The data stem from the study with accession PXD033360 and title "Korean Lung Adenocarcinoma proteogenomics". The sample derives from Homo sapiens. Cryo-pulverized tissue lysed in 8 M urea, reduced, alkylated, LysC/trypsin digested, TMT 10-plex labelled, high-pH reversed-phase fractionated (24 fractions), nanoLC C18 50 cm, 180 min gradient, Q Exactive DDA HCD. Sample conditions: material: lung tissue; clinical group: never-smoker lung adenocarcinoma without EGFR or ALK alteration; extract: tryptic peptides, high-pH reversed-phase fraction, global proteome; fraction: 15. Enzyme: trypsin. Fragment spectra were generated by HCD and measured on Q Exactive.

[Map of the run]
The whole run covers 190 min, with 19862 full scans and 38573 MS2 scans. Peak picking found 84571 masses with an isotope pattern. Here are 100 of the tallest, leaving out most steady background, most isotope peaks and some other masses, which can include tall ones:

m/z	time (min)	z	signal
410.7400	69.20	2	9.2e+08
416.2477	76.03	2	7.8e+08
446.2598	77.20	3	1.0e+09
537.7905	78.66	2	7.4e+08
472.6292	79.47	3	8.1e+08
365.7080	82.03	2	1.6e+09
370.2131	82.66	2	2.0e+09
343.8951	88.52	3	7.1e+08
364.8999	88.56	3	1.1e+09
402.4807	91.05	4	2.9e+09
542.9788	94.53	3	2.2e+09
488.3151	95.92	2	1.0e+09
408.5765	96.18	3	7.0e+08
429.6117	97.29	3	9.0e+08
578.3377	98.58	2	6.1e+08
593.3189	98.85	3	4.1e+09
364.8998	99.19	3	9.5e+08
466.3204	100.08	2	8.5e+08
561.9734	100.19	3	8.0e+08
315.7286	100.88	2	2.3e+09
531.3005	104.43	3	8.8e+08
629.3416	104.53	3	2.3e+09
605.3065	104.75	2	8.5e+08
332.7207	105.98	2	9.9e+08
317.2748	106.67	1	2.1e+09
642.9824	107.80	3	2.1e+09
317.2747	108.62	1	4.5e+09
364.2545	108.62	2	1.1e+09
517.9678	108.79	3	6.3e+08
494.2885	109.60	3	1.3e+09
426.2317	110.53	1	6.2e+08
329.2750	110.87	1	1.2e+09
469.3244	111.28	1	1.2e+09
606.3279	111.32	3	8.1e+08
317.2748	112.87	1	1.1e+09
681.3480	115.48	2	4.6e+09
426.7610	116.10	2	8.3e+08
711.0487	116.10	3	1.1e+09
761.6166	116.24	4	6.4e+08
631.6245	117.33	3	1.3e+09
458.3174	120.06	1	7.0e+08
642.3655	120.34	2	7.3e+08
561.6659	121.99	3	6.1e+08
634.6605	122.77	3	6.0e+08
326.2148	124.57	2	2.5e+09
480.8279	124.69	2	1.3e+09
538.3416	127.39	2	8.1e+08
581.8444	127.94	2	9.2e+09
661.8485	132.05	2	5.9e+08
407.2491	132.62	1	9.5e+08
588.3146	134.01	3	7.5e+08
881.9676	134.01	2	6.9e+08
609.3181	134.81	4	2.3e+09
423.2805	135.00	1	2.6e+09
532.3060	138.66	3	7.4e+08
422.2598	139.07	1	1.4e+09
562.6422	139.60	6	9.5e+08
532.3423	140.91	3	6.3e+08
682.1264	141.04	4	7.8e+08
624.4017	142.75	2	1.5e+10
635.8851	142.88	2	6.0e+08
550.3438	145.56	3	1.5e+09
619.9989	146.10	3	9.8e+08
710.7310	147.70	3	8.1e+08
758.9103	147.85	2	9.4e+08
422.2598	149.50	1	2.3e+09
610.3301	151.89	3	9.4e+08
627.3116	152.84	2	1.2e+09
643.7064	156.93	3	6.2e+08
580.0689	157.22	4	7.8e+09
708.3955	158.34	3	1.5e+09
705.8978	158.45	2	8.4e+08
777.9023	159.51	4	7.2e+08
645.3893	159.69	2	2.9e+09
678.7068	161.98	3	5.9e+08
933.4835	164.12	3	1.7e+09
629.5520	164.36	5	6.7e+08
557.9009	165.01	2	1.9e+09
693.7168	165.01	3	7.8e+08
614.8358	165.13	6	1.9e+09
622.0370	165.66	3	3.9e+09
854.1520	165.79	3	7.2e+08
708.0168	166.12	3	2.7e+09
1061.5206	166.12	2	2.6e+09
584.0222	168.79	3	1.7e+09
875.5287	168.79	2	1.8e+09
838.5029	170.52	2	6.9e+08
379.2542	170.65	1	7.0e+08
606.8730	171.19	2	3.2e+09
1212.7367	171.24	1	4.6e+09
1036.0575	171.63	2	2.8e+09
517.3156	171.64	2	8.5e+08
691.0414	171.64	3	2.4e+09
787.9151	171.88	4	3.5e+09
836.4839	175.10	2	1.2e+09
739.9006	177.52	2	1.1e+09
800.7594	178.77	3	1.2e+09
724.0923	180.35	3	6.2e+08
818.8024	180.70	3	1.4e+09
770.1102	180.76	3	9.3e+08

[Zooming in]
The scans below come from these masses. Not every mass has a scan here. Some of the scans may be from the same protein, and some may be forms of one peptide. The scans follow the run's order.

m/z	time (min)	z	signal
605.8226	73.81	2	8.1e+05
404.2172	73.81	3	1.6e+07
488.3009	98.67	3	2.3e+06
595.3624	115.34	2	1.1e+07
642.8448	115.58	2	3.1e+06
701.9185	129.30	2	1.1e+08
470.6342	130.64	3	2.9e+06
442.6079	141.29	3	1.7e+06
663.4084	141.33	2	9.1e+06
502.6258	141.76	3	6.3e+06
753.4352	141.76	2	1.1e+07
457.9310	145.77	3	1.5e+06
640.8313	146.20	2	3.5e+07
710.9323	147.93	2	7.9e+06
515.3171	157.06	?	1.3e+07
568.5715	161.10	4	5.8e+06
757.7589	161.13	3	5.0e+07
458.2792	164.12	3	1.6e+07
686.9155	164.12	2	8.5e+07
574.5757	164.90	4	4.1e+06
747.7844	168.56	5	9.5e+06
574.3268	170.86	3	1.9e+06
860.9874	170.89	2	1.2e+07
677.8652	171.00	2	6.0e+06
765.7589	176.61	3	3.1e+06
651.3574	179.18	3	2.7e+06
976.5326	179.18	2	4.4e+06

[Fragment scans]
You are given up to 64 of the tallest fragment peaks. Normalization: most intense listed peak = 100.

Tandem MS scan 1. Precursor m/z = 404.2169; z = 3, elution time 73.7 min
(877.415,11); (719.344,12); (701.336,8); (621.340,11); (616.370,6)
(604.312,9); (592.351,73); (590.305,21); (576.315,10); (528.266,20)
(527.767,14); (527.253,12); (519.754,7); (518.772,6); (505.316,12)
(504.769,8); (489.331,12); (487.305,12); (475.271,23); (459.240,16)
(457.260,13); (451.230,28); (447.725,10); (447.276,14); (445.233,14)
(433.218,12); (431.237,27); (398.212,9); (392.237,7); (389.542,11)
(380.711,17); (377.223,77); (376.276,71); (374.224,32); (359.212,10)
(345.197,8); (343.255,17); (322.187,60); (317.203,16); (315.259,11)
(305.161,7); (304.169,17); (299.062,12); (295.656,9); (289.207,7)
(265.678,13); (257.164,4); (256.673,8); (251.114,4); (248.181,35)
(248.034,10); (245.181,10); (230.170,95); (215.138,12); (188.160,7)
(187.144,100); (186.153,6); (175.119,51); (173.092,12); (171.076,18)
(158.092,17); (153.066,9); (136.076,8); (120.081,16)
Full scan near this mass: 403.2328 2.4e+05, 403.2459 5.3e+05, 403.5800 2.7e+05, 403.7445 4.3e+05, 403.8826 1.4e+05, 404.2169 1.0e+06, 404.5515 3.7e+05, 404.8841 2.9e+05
First choice: (+229.16)-SGTEREFR
Probability correct: 0.99
Annotation:
120.081 → F immonium
158.092 → y1-17
175.119 → y1
230.170 → whole tag
289.207 → a1
295.656 → y4-17^2+
304.169 → y4^2+
305.161 → y2-17
317.203 → b1
322.187 → y2
374.224 → b2
380.711 → b5^2+
398.212 → p-18^3+
433.218 → y3-18
445.233 → b6^2+
447.276 → a3
447.725 → y7^2+
451.230 → y3
457.260 → b3-18
475.271 → b3
518.772 → b7^2+
576.315 → a4
590.305 → y4-17
604.312 → b4
719.344 → y5-17
877.415 → y7-17

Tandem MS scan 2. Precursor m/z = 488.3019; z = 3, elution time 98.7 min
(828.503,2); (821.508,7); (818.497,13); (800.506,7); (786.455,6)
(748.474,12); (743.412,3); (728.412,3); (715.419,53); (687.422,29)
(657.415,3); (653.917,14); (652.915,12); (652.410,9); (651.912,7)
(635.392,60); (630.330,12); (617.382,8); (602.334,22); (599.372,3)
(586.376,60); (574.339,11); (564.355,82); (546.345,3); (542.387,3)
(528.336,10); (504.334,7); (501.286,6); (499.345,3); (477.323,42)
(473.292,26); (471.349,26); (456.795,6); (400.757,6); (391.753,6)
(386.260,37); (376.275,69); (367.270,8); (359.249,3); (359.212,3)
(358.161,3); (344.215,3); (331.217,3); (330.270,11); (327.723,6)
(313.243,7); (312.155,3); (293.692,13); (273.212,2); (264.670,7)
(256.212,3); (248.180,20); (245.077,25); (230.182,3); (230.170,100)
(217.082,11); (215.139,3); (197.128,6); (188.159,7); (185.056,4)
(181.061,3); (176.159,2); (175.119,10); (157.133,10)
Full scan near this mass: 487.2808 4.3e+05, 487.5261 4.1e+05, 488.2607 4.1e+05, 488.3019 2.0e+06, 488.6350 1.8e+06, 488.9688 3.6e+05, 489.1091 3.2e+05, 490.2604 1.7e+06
First choice: LK(+229.16)DELASTK(+229.16)
Probability correct: 0.99
Annotation:
217.082 → internal-DE-28
230.170 → whole tag
245.077 → internal-DE
293.692 → b3^2+
358.161 → internal-DEL
359.249 → y1-17
376.275 → y1
471.349 → b2
473.292 → internal-K(+229.16)D
477.323 → y2
546.345 → y3-18
564.355 → y3
586.376 → b3
602.334 → internal-K(+229.16)DE
617.382 → y4-18
635.392 → y4
687.422 → a4
715.419 → b4
748.474 → y5
800.506 → a5
828.503 → b5

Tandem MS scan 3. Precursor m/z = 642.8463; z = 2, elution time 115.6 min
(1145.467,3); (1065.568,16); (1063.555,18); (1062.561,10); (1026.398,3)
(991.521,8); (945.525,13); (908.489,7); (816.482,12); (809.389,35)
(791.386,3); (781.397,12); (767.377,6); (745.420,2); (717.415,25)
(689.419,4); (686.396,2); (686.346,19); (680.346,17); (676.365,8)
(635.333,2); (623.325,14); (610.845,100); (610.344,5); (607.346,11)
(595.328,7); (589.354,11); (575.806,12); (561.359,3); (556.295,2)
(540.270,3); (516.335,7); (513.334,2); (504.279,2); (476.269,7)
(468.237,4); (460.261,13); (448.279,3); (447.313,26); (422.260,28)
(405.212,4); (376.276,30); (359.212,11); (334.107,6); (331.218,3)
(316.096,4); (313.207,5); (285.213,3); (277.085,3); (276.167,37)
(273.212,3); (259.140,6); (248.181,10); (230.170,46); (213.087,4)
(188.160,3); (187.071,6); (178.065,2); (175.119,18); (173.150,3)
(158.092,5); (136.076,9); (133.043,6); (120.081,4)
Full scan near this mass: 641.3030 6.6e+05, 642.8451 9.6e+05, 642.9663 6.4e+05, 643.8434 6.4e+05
First choice: (+229.16)-M(+15.99)YLQVETR
Probability correct: 0.99
Annotation:
136.076 → Y immonium
158.092 → y1-17
175.119 → y1
230.170 → whole tag
259.140 → y2-17
276.167 → y2
405.212 → y3
476.269 → b2-64
504.279 → y4
540.270 → b2
589.354 → b3-64
610.845 → p-64^2+
717.415 → b4-64
745.420 → y6
816.482 → b5-64
908.489 → y7
945.525 → b6-64
991.521 → b6-18

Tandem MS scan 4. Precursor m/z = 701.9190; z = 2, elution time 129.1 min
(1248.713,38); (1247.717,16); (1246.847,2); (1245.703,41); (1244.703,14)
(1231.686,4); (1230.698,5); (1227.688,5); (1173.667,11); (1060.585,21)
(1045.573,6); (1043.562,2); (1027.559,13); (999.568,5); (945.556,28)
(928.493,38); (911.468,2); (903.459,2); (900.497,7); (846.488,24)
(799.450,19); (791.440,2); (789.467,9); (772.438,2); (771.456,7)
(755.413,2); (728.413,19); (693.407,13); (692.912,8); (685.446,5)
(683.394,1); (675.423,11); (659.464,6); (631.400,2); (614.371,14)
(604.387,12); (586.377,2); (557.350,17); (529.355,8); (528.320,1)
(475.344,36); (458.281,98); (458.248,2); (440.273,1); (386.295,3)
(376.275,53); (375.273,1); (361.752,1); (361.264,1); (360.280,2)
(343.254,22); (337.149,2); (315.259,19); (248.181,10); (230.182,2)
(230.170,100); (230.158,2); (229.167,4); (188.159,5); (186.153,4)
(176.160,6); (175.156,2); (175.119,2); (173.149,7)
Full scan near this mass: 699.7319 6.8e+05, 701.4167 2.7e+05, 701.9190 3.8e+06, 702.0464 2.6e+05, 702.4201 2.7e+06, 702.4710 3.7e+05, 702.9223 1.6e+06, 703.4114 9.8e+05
First choice: (+229.16)-LDVGNAEVK(+229.16)
Probability correct: 0.99
Annotation:
230.170 → whole tag
315.259 → a1
343.254 → b1
376.275 → y1
440.273 → b2-18
458.281 → b2
475.344 → y2
529.355 → a3
557.350 → b3
586.377 → y3-18
604.387 → y3
614.371 → b4
675.423 → y4
692.912 → p-18^2+
693.407 → p-17^2+
728.413 → b5
771.456 → y5-18
772.438 → y5-17
789.467 → y5
799.450 → b6
846.488 → y6
900.497 → a7
911.468 → b7-17
928.493 → b7
945.556 → y7
999.568 → a8
1027.559 → b8
1043.562 → y8-17
1060.585 → y8

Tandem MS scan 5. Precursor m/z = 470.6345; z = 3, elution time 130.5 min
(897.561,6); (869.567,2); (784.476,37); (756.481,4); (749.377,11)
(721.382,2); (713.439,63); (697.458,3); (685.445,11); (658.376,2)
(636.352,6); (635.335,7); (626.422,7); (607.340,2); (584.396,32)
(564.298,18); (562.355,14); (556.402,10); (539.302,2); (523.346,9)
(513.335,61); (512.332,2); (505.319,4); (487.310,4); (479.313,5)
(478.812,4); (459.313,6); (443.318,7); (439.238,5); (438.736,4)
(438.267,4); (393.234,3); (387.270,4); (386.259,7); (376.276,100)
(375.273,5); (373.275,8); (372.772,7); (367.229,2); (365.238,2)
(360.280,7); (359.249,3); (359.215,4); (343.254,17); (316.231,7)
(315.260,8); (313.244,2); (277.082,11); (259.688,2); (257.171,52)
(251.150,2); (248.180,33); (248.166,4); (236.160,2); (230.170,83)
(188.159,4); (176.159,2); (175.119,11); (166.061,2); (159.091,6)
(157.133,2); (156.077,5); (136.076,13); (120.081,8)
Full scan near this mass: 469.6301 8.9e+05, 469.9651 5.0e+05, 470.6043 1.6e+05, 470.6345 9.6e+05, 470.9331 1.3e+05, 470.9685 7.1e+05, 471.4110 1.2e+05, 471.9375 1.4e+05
First choice: (+229.16)-LQLEAIHK(+229.16)
Probability correct: 0.99
Annotation:
230.170 → whole tag
251.150 → internal-IH
257.171 → y2^2+
315.260 → a1
343.254 → b1
359.249 → y1-17
376.276 → y1
443.318 → a2
513.335 → y2
556.402 → a3
584.396 → b3
626.422 → y3
685.445 → a4
697.458 → y4
713.439 → b4
756.481 → a5
784.476 → b5
869.567 → a6
897.561 → b6

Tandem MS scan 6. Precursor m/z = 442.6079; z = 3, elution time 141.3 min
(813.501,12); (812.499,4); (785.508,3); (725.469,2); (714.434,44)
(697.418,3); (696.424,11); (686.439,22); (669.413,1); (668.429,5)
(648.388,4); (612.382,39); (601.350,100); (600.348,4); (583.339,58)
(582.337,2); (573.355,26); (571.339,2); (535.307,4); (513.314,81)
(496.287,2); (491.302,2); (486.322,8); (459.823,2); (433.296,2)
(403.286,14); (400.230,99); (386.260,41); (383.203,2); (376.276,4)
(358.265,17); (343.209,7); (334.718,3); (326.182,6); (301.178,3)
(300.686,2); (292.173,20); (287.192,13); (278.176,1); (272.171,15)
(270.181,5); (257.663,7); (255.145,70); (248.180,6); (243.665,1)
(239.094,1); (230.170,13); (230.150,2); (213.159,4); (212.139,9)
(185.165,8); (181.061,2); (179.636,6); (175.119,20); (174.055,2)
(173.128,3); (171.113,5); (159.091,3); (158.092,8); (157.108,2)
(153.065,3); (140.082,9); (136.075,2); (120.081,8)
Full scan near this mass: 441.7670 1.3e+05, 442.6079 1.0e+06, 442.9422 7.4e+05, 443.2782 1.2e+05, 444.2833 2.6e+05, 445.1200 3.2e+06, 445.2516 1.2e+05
First choice: (+229.16)-GVQSLVLGAPR
Probability correct: 0.99
Annotation:
157.108 → y1-18
158.092 → y1-17
171.113 → internal-LG
175.119 → y1
185.165 → internal-LV-28
213.159 → internal-LV
230.170 → whole tag
255.145 → y2-17
270.181 → internal-VLG
272.171 → y2
287.192 → b1
326.182 → y3-17
343.209 → y3
358.265 → a2
383.203 → y4-17
386.260 → b2
400.230 → y4
486.322 → a3
496.287 → y5-17
513.314 → y5
573.355 → a4
583.339 → b4-18
601.350 → b4
612.382 → y6
686.439 → a5
696.424 → b5-18
714.434 → b5
725.469 → y7
785.508 → a6
812.499 → y8
813.501 → b6

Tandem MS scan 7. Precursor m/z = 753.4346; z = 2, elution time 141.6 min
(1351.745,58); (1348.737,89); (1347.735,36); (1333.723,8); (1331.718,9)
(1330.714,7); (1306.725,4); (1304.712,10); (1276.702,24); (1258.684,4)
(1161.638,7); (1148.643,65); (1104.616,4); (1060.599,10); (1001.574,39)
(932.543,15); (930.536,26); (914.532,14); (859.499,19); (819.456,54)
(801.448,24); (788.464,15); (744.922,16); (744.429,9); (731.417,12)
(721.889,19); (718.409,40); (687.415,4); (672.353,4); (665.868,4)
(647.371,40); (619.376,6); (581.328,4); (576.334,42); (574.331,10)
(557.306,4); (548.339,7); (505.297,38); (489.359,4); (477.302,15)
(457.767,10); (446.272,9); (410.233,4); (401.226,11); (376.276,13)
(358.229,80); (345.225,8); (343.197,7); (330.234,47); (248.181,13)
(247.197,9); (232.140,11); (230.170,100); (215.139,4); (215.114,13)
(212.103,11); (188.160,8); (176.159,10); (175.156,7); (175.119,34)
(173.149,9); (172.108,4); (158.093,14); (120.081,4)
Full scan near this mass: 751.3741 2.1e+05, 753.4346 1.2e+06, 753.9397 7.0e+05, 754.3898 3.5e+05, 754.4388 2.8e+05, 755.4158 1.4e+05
First choice: (+229.16)-QFAAATIQTIGR
Probability correct: 0.99
Annotation:
120.081 → F immonium
158.093 → y1-17
175.119 → y1
215.114 → y2-17
215.139 → internal-TI
230.170 → whole tag
232.140 → y2
330.234 → a1
343.197 → internal-TIQ
345.225 → y3
358.229 → b1
446.272 → y4
477.302 → a2
505.297 → b2
548.339 → a3
557.306 → y5-17
574.331 → y5
576.334 → b3
619.376 → a4
647.371 → b4
687.415 → y6
718.409 → b5
744.429 → p-18^2+
744.922 → p-17^2+
788.464 → y7
801.448 → b6-18
819.456 → b6
859.499 → y8
914.532 → b7-18
930.536 → y9
932.543 → b7
1001.574 → y10
1060.599 → b8
1148.643 → y11
1161.638 → b9

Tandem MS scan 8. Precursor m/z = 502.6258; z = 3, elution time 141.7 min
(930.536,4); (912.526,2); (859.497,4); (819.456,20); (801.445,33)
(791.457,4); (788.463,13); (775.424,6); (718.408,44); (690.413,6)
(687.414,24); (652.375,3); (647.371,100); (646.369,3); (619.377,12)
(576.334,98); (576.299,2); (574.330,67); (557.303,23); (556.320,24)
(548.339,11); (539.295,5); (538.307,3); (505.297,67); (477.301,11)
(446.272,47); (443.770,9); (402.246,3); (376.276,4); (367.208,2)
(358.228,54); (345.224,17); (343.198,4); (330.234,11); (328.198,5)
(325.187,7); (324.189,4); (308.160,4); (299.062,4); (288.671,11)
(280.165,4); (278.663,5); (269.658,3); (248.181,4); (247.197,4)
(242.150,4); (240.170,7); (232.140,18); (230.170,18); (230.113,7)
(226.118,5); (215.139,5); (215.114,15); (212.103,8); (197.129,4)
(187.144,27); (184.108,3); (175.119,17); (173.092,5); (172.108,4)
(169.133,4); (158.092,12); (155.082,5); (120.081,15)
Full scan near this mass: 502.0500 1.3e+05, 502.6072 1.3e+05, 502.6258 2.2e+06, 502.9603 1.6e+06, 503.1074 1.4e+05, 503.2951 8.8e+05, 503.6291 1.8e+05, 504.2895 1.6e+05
The same neutral mass as scan 7, in a different charge state and at about the same time. The peaks in common include scan 7's y2, y3, y4, y5, y6, y7, y8 and y9.
First choice: (+229.16)-QFAAATIQTIGR
Probability correct: 0.99
Annotation:
120.081 → F immonium
155.082 → internal-AT-18
158.092 → y1-17
173.092 → internal-AT
175.119 → y1
187.144 → internal-TI-28
197.129 → internal-TI-18
212.103 → internal-QT-18
215.114 → y2-17
215.139 → internal-TI
230.113 → internal-QT
230.170 → whole tag
232.140 → y2
242.150 → internal-IQ
278.663 → y5-18^2+
325.187 → internal-TIQ-18
328.198 → y3-17
330.234 → a1
343.198 → internal-TIQ
345.224 → y3
358.228 → b1
446.272 → y4
477.301 → a2
505.297 → b2
548.339 → a3
556.320 → y5-18
557.303 → y5-17
574.330 → y5
576.334 → b3
619.377 → a4
647.371 → b4
687.414 → y6
690.413 → a5
718.408 → b5
788.463 → y7
791.457 → a6
801.445 → b6-18
819.456 → b6
859.497 → y8
912.526 → y9-18
930.536 → y9

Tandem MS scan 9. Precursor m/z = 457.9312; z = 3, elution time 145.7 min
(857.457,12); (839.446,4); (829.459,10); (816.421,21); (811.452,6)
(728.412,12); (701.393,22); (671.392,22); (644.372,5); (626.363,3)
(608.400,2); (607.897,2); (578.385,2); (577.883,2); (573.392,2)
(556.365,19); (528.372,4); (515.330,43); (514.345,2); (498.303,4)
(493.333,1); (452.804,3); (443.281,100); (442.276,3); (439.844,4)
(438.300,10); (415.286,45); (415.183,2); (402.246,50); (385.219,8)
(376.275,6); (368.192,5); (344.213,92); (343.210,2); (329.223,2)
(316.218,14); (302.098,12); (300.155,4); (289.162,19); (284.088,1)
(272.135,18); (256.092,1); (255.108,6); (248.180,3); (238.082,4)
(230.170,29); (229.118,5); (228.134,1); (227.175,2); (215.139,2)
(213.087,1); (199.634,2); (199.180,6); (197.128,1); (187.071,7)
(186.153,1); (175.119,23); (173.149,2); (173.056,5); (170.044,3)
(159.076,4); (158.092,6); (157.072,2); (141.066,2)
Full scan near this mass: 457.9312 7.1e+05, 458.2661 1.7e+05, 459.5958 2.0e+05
First choice: (+229.16)-NVLDGELLNR
Probability correct: 0.99
Annotation:
158.092 → y1-17
159.076 → internal-GE-28
173.056 → internal-DG
175.119 → y1
187.071 → internal-GE
199.180 → internal-LL-28
227.175 → internal-LL
228.134 → internal-LN
229.118 → internal-LD
230.170 → whole tag
272.135 → y2-17
284.088 → internal-DGE-18
289.162 → y2
300.155 → internal-GEL
302.098 → internal-DGE
316.218 → a1
344.213 → b1
385.219 → y3-17
402.246 → y3
415.183 → internal-LDGE
415.286 → a2
443.281 → b2
498.303 → y4-17
515.330 → y4
528.372 → a3
556.365 → b3
626.363 → y5-18
644.372 → y5
671.392 → b4
701.393 → y6
728.412 → b5
816.421 → y7
829.459 → a6
839.446 → b6-18
857.457 → b6

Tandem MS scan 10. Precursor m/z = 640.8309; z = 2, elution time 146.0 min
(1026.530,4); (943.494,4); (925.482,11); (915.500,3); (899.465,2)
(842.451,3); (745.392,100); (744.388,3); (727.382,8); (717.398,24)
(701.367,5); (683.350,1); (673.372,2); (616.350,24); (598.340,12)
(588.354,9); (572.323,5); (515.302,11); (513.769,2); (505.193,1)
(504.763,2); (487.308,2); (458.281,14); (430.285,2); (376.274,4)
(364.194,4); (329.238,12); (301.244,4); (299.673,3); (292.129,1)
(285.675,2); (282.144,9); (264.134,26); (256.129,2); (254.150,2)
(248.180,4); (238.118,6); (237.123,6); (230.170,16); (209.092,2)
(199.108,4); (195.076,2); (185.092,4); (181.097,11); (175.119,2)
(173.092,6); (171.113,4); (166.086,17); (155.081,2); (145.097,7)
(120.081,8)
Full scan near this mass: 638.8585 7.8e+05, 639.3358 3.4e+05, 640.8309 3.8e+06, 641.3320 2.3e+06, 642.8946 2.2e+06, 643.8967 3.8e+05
First choice: (+229.16)-VEGTEPTTAF
Probability correct: 0.99
Annotation:
120.081 → F immonium
145.097 → internal-TA-28
155.081 → internal-TA-18
166.086 → y1
171.113 → internal-PT-28
173.092 → internal-TA
181.097 → internal-PT-18
199.108 → internal-PT
230.170 → whole tag
237.123 → y2
301.244 → a1
329.238 → b1
430.285 → a2
458.281 → b2
487.308 → a3
515.302 → b3
588.354 → a4
598.340 → b4-18
616.350 → b4
717.398 → a5
727.382 → b5-18
745.392 → b5
842.451 → b6
915.500 → a7
925.482 → b7-18
943.494 → b7
1026.530 → b8-18

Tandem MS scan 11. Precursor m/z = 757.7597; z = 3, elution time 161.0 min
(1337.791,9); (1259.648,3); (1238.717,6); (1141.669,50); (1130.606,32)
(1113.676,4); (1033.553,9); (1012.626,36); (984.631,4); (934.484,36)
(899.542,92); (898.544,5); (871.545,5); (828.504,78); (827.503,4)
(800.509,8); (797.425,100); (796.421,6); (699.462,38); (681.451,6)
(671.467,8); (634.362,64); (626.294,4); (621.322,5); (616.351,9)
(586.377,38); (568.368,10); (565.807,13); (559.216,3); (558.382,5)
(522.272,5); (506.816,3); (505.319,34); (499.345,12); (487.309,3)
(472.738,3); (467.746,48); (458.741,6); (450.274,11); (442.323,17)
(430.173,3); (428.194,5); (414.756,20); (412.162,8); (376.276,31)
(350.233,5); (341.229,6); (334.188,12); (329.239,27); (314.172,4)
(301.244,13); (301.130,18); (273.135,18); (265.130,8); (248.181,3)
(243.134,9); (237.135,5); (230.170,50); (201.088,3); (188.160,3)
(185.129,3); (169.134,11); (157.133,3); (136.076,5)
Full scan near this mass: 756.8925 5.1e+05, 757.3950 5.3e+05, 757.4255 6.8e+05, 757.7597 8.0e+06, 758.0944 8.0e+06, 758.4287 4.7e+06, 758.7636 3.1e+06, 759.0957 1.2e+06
First choice: (+229.16)-VLGSLEALEPVHYEEK(+229.16)
Probability correct: 0.99
Annotation:
136.076 → Y immonium
157.133 → internal-AL-28
185.129 → internal-AL
201.088 → internal-EA
230.170 → whole tag
237.135 → internal-VH
243.134 → internal-LE
273.135 → internal-HY-28
301.130 → internal-HY
301.244 → a1
314.172 → internal-LEA
329.239 → b1
334.188 → internal-PVH
376.276 → y1
412.162 → internal-HYE-18
430.173 → internal-HYE
442.323 → b2
458.741 → y5-18^2+
467.746 → y5^2+
487.309 → y2-18
499.345 → b3
505.319 → y2
558.382 → a4
559.216 → internal-HYEE
565.807 → y7^2+
568.368 → b4-18
586.377 → b4
616.351 → y3-18
621.322 → y8-18^2+
626.294 → internal-PVHYE
634.362 → y3
671.467 → a5
681.451 → b5-18
699.462 → b5
797.425 → y4
800.509 → a6
828.504 → b6
871.545 → a7
899.542 → b7
934.484 → y5
984.631 → a8
1012.626 → b8
1033.553 → y6
1113.676 → a9
1130.606 → y7
1141.669 → b9
1238.717 → b10
1259.648 → y8
1337.791 → b11

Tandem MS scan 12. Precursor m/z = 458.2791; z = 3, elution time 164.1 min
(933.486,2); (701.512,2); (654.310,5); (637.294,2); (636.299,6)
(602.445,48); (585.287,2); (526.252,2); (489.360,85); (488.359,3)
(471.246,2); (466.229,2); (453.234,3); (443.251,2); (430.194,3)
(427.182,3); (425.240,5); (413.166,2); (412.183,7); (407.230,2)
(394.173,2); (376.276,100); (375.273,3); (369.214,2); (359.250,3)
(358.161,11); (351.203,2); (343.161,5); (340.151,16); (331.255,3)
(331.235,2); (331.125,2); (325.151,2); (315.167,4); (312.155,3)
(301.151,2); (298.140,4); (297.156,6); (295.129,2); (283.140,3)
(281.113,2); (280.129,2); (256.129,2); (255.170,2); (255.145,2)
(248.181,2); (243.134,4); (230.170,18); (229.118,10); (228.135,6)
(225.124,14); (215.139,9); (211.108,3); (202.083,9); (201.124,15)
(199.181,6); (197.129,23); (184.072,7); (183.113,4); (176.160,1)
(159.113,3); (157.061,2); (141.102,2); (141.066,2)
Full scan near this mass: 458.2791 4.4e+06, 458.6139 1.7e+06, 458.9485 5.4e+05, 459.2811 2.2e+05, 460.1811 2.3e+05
First choice: ELDLNSVLLK(+229.16)
Probability correct: 0.99
Annotation:
184.072 → internal-NS-18
201.124 → internal-LD-28
202.083 → internal-NS
215.139 → a2
225.124 → b2-18
228.135 → internal-LN
229.118 → internal-LD
230.170 → whole tag
243.134 → b2
283.140 → internal-NSV-18
297.156 → internal-LNS-18
301.151 → internal-NSV
315.167 → internal-LNS
340.151 → b3-18
343.161 → internal-DLN
358.161 → b3
359.250 → y1-17
376.276 → y1
430.194 → internal-DLNS
443.251 → a4
453.234 → b4-18
471.246 → b4
489.360 → y2
585.287 → b5
602.445 → y3
654.310 → b6-18
701.512 → y4

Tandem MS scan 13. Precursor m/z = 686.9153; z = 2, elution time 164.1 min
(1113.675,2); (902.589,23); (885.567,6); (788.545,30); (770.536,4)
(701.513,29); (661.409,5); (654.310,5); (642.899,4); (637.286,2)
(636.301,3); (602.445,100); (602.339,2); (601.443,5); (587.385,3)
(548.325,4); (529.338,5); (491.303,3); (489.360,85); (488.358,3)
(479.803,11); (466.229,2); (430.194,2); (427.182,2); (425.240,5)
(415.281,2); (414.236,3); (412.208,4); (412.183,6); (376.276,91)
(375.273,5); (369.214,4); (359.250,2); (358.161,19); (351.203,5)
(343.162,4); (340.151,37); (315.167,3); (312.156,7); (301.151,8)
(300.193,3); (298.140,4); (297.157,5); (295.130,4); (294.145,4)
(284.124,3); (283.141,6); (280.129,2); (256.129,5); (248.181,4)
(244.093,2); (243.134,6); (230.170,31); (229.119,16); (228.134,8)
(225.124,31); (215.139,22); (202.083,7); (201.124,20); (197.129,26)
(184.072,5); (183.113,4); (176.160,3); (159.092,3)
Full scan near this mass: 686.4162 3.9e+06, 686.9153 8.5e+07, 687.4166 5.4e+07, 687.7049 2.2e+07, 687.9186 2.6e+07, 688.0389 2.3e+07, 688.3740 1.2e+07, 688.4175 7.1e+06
Same neutral mass as scan 12, in a different charge state and at about the same time. The peaks in common include that scan's b2, b3, y1, y2, y3 and y4.
First choice: ELDLNSVLLK(+229.16)
Probability correct: 0.99
Annotation:
184.072 → internal-NS-18
201.124 → internal-LD-28
202.083 → internal-NS
215.139 → a2
225.124 → b2-18
228.134 → internal-LN
229.119 → internal-LD
230.170 → whole tag
243.134 → b2
283.141 → internal-NSV-18
297.157 → internal-LNS-18
300.193 → internal-SVL
301.151 → internal-NSV
315.167 → internal-LNS
340.151 → b3-18
343.162 → internal-DLN
358.161 → b3
359.250 → y1-17
376.276 → y1
414.236 → internal-LNSV
430.194 → internal-DLNS
489.360 → y2
602.445 → y3
654.310 → b6-18
701.513 → y4
770.536 → y5-18
788.545 → y5
885.567 → y6-17
902.589 → y6
1113.675 → y8-17

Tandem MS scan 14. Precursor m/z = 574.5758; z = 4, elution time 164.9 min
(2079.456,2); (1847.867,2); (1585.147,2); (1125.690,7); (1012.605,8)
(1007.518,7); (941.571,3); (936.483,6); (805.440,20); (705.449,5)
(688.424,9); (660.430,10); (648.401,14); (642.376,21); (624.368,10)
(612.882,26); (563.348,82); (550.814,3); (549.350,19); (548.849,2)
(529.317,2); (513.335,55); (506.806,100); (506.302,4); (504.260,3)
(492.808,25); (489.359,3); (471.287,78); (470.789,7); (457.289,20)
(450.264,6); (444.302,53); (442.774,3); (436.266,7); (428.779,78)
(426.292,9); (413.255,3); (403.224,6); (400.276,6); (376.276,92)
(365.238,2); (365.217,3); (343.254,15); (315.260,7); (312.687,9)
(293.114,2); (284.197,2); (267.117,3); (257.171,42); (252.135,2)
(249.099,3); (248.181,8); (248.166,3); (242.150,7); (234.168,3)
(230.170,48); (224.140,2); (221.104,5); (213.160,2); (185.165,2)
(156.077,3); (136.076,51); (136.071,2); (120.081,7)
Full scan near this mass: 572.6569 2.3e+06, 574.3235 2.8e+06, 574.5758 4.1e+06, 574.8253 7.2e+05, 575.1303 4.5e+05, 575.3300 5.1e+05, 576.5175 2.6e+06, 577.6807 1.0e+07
First choice: (+229.16)-LTPFM(+15.99)LGALVAMYEHK(+229.16)
Probability correct: 0.90
Annotation:
120.081 → F immonium
136.076 → Y immonium
185.165 → internal-LV-28
213.160 → internal-LV
230.170 → whole tag
242.150 → internal-LGA
257.171 → y2^2+
284.197 → internal-ALV
293.114 → internal-YE
312.687 → y3-18^2+
315.260 → a1
343.254 → b1
376.276 → y1
403.224 → y4^2+
426.292 → b2-18
444.302 → b2
504.260 → y6^2+
513.335 → y2
624.368 → y3-18
642.376 → y3
660.430 → a4
688.424 → b4
805.440 → y4
936.483 → y5
941.571 → b7-64
1007.518 → y6
1012.605 → b8-64
1125.690 → b9-64

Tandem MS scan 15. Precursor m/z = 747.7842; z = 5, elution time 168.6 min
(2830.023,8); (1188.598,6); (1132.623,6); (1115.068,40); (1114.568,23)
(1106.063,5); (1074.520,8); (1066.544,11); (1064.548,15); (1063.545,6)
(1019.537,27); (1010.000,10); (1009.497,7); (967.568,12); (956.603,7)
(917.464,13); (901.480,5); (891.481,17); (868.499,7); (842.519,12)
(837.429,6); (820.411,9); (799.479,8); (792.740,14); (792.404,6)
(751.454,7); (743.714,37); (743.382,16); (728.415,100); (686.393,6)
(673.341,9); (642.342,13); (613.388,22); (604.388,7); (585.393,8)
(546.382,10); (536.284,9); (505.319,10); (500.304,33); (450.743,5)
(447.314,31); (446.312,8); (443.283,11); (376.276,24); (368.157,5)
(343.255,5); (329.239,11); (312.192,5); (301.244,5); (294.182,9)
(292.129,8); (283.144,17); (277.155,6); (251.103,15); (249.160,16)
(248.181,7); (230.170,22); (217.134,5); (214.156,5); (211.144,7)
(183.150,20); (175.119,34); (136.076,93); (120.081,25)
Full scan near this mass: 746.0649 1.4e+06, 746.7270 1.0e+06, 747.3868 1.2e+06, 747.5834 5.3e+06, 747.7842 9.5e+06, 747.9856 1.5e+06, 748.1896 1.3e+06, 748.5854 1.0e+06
First choice: (+229.16)-VNGIDYQLYFPITQDREQLM(+15.99)FPFHFVDR selected as M+1
Probability correct: 0.75
Other possibilities: (+229.16)-VNGIDYQLYFP(+15.99)ITQDREQLMFPFHFVDR selected as M+1 (prob. 0.10)
Annotation (best match):
120.081 → F immonium
136.076 → Y immonium
175.119 → y1
183.150 → internal-PI-28
211.144 → internal-PI
230.170 → whole tag
249.160 → internal-LY-28
277.155 → internal-LY
292.129 → internal-YQ
294.182 → internal-PIT-18
301.244 → a1
312.192 → internal-PIT
329.239 → b1
443.283 → b2
500.304 → b3
536.284 → y4
585.393 → a4
613.388 → b4
673.341 → y5
728.415 → b5
820.411 → y6
891.481 → b6
917.464 → y7
1019.537 → b7
1132.623 → b8

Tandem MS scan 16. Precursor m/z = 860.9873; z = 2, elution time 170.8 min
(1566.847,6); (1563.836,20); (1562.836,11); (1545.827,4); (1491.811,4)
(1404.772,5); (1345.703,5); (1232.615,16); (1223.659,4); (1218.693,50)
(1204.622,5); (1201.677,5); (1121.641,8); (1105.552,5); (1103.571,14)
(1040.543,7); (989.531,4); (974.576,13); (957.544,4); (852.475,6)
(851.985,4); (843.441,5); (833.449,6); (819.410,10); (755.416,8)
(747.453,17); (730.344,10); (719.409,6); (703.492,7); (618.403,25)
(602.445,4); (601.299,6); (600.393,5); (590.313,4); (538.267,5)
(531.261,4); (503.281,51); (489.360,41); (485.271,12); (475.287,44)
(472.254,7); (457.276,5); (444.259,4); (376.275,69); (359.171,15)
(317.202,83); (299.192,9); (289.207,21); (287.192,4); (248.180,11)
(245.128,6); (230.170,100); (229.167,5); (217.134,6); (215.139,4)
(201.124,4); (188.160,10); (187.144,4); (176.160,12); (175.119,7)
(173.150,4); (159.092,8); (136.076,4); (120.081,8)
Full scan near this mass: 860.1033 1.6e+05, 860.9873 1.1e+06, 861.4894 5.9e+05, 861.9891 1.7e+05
First choice: (+229.16)-SWPFNLEEIK(+229.16)
Probability correct: 0.99
Annotation:
120.081 → F immonium
159.092 → W immonium
217.134 → internal-PF-28
230.170 → whole tag
245.128 → internal-PF
289.207 → a1
317.202 → b1
359.171 → internal-PFN
376.275 → y1
472.254 → internal-PFNL
475.287 → a2
485.271 → b2-18
489.360 → y2
503.281 → b2
600.393 → y3-18
601.299 → internal-PFNLE
618.403 → y3
730.344 → internal-PFNLEE
843.441 → b5-18
851.985 → p-18^2+
852.475 → p-17^2+
957.544 → y6-17
974.576 → y6
1103.571 → b7
1121.641 → y7
1201.677 → y8-17
1204.622 → a8
1218.693 → y8
1232.615 → b8
1345.703 → b9
1404.772 → y9

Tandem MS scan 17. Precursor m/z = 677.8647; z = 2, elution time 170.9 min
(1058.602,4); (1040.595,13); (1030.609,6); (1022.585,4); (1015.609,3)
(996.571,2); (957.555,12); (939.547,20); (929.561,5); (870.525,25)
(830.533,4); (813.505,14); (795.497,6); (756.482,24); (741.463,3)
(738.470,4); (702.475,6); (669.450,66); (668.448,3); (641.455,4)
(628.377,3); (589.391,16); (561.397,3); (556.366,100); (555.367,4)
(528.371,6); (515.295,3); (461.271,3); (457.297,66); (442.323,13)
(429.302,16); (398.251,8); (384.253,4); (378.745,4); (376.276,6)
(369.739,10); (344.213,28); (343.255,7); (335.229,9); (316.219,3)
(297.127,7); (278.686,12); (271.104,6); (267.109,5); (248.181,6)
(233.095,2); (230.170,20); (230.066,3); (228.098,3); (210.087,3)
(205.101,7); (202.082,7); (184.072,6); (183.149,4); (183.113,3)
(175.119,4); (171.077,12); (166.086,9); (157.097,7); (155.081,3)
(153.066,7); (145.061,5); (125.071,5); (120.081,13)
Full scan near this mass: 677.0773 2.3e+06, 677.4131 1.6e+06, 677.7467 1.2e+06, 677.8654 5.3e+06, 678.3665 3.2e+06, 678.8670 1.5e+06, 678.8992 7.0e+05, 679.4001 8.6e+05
First choice: (+229.16)-NIVLSGGSTMF
Probability correct: 0.99
Annotation:
120.081 → F immonium
145.061 → internal-SG
166.086 → y1
184.072 → internal-SGG-18
202.082 → internal-SGG
205.101 → internal-TM-28
230.170 → whole tag
233.095 → internal-TM
297.127 → y2
316.219 → a1
344.213 → b1
429.302 → a2
457.297 → b2
528.371 → a3
556.366 → b3
641.455 → a4
669.450 → b4
738.470 → b5-18
756.482 → b5
795.497 → b6-18
813.505 → b6
870.525 → b7
929.561 → a8
939.547 → b8-18
957.555 → b8
1030.609 → a9
1040.595 → b9-18
1058.602 → b9

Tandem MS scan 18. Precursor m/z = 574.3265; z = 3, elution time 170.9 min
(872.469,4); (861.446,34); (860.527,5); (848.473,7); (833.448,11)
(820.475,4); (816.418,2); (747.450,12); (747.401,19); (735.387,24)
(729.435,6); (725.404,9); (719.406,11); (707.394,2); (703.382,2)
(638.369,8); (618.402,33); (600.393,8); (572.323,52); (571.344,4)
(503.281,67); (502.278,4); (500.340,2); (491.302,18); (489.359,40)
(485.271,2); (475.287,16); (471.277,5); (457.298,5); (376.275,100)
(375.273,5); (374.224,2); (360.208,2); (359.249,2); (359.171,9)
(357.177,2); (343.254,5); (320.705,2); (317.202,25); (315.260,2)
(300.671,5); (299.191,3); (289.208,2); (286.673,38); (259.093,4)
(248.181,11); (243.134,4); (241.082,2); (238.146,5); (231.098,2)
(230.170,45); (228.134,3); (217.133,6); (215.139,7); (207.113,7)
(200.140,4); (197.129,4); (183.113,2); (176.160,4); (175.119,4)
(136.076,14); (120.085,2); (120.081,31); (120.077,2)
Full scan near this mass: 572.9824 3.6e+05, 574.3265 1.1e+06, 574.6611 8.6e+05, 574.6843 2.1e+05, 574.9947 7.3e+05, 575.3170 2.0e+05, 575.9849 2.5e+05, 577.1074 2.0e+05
Same neutral mass as scan 16, in a different charge state and at about the same time. The peaks in common include that scan's b1, b2, y1, y2 and y3.
First choice: (+229.16)-SWPFNLEEIK(+229.16)
Probability correct: 0.99
Annotation:
120.081 → F immonium
200.140 → internal-NL-28
215.139 → internal-LE-28
228.134 → internal-NL
230.170 → whole tag
231.098 → internal-EE-28
241.082 → internal-EE-18
243.134 → internal-LE
259.093 → internal-EE
289.208 → a1
317.202 → b1
357.177 → internal-NLE
359.171 → internal-PFN
359.249 → y1-17
374.224 → y4^2+
376.275 → y1
475.287 → a2
485.271 → b2-18
489.359 → y2
503.281 → b2
600.393 → y3-18
618.402 → y3
719.406 → a4
729.435 → y4-18
747.401 → b4
747.450 → y4
833.448 → a5
860.527 → y5
861.446 → b5

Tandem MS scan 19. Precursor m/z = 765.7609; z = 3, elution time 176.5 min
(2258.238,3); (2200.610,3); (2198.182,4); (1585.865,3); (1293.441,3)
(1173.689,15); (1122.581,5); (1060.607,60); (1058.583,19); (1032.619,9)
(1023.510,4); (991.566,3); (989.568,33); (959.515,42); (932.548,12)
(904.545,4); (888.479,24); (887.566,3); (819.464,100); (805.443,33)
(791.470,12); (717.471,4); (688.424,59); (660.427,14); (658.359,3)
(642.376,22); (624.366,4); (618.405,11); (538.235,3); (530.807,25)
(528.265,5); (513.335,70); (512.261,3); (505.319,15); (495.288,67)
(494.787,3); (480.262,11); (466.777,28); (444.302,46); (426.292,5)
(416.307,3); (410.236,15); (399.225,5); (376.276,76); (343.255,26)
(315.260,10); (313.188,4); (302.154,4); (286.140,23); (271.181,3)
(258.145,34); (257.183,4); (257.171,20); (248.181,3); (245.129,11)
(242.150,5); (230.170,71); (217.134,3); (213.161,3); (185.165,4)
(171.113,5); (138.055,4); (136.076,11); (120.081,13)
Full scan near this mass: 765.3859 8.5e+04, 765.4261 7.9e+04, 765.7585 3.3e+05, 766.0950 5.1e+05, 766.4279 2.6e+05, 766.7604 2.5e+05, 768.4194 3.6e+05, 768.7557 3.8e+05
The same neutral mass as scan 14, at another charge, but 12 min later. A modification may sit on another residue here, which would move the fragments between the two sites. The peaks in common include scan 14's b1, b2, b4, y1, y2, y2^2+, y3 and y4.
First choice: (+229.16)-LTPFMLGALVAM(+15.99)YEHK(+229.16)
Probability correct: 0.99
Annotation:
120.081 → F immonium
136.076 → Y immonium
171.113 → internal-LG
185.165 → internal-LV-28
213.161 → internal-LV
217.134 → internal-PF-28
230.170 → whole tag
242.150 → internal-LGA
245.129 → internal-PF
257.171 → y2^2+
302.154 → internal-MLG
315.260 → a1
343.255 → b1
376.276 → y1
416.307 → a2
426.292 → b2-18
444.302 → b2
480.262 → y6-64^2+
512.261 → y6^2+
513.335 → y2
624.366 → y3-18
642.376 → y3
660.427 → a4
688.424 → b4
791.470 → a5
805.443 → y4
819.464 → b5
888.479 → y5-64
932.548 → b6
959.515 → y6-64
989.568 → b7
1023.510 → y6
1058.583 → y7-64
1060.607 → b8
1122.581 → y7
1173.689 → b9

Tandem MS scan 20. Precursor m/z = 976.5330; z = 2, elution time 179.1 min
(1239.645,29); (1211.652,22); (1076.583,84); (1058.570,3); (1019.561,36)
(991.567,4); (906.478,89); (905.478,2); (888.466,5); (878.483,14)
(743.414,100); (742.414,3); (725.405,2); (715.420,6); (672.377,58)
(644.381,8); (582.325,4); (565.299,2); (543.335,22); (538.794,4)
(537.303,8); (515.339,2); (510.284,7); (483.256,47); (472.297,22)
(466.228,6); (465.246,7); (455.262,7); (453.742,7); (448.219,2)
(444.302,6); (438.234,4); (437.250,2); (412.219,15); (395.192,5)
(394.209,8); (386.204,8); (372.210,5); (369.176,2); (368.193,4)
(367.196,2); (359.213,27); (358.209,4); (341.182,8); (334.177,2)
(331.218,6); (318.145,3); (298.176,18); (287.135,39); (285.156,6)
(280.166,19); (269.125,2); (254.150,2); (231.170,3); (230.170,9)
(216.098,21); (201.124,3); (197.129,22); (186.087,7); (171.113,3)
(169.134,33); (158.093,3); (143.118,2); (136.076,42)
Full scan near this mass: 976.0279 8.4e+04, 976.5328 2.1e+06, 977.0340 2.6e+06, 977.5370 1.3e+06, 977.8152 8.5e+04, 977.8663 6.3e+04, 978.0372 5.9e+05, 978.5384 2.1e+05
First choice: (+229.16)-EIAEAYLGYPVTNAVI
Probability correct: 0.99
Annotation:
136.076 → Y immonium
143.118 → internal-LG-28
158.093 → internal-NA-28
169.134 → internal-PV-28
171.113 → internal-LG
186.087 → internal-NA
197.129 → internal-PV
201.124 → internal-VT
216.098 → internal-TN
230.170 → whole tag
231.170 → y2
269.125 → internal-TNA-18
280.166 → internal-PVT-18
285.156 → internal-NAV
287.135 → internal-TNA
298.176 → internal-PVT
318.145 → internal-GYP
331.218 → a1
334.177 → internal-YLG
359.213 → b1
386.204 → internal-VTNA
412.219 → internal-PVTN
444.302 → a2
472.297 → b2
483.256 → internal-PVTNA
515.339 → a3
543.335 → b3
582.325 → internal-PVTNAV
644.381 → a4
672.377 → b4
715.420 → a5
725.405 → b5-18
743.414 → b5
878.483 → a6
888.466 → b6-18
906.478 → b6
991.567 → a7
1019.561 → b7
1058.570 → b8-18
1076.583 → b8
1211.652 → a9
1239.645 → b9

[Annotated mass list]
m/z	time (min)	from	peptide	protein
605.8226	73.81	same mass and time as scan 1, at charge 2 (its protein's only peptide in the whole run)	(+229.16)-SGTEREFR	SLC25A6 (rests on one peptide)
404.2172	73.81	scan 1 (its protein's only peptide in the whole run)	(+229.16)-SGTEREFR	SLC25A6 (rests on one peptide)
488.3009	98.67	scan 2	LK(+229.16)DELASTK(+229.16)	BCAP31
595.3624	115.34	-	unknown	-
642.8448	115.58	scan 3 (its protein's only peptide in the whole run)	(+229.16)-M(+15.99)YLQVETR	CYBC1 (rests on one peptide)
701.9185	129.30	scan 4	(+229.16)-LDVGNAEVK(+229.16)	BCAP31
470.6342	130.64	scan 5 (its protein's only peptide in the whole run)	(+229.16)-LQLEAIHK(+229.16)	GTF3C2 (rests on one peptide)
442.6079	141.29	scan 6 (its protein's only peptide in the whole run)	(+229.16)-GVQSLVLGAPR	ITGAX (rests on one peptide)
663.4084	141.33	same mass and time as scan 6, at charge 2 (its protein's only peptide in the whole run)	(+229.16)-GVQSLVLGAPR	ITGAX (rests on one peptide)
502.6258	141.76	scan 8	(+229.16)-QFAAATIQTIGR	AP3B1
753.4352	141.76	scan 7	(+229.16)-QFAAATIQTIGR	AP3B1
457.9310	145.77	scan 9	(+229.16)-NVLDGELLNR	CPSF1
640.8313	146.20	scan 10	(+229.16)-VEGTEPTTAF	NCL
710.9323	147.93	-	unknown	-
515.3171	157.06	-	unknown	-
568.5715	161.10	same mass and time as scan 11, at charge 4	(+229.16)-VLGSLEALEPVHYEEK(+229.16)	MAOB
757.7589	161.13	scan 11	(+229.16)-VLGSLEALEPVHYEEK(+229.16)	MAOB
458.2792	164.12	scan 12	ELDLNSVLLK(+229.16)	RNASET2
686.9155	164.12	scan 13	ELDLNSVLLK(+229.16)	RNASET2
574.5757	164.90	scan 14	(+229.16)-LTPFM(+15.99)LGALVAMYEHK(+229.16)	GPI
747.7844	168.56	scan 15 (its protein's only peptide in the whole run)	(+229.16)-VNGIDYQLYFPITQDREQLM(+15.99)FPFHFVDR selected as M+1 (site uncertain)	MRPS9 (rests on one peptide)
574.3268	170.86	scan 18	(+229.16)-SWPFNLEEIK(+229.16)	RNASET2
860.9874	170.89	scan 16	(+229.16)-SWPFNLEEIK(+229.16)	RNASET2
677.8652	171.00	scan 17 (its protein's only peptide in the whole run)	(+229.16)-NIVLSGGSTMF	ACTR3 (rests on one peptide)
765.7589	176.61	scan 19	(+229.16)-LTPFMLGALVAM(+15.99)YEHK(+229.16)	GPI
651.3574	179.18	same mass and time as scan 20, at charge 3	(+229.16)-EIAEAYLGYPVTNAVI	HSPA1A
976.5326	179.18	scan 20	(+229.16)-EIAEAYLGYPVTNAVI	HSPA1A

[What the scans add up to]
- Scans 2 and 4: 2 peptides of B-cell receptor-associated protein 31 (BCAP31, P51572). These scans cover residues 168-176 and 191-199 of its 246 residues.
- Scans 12, 13, 16 and 18: 2 peptides of Ribonuclease T2 (RNASET2, O00584). These scans cover residues 78-87 and 144-153 of its 256 residues.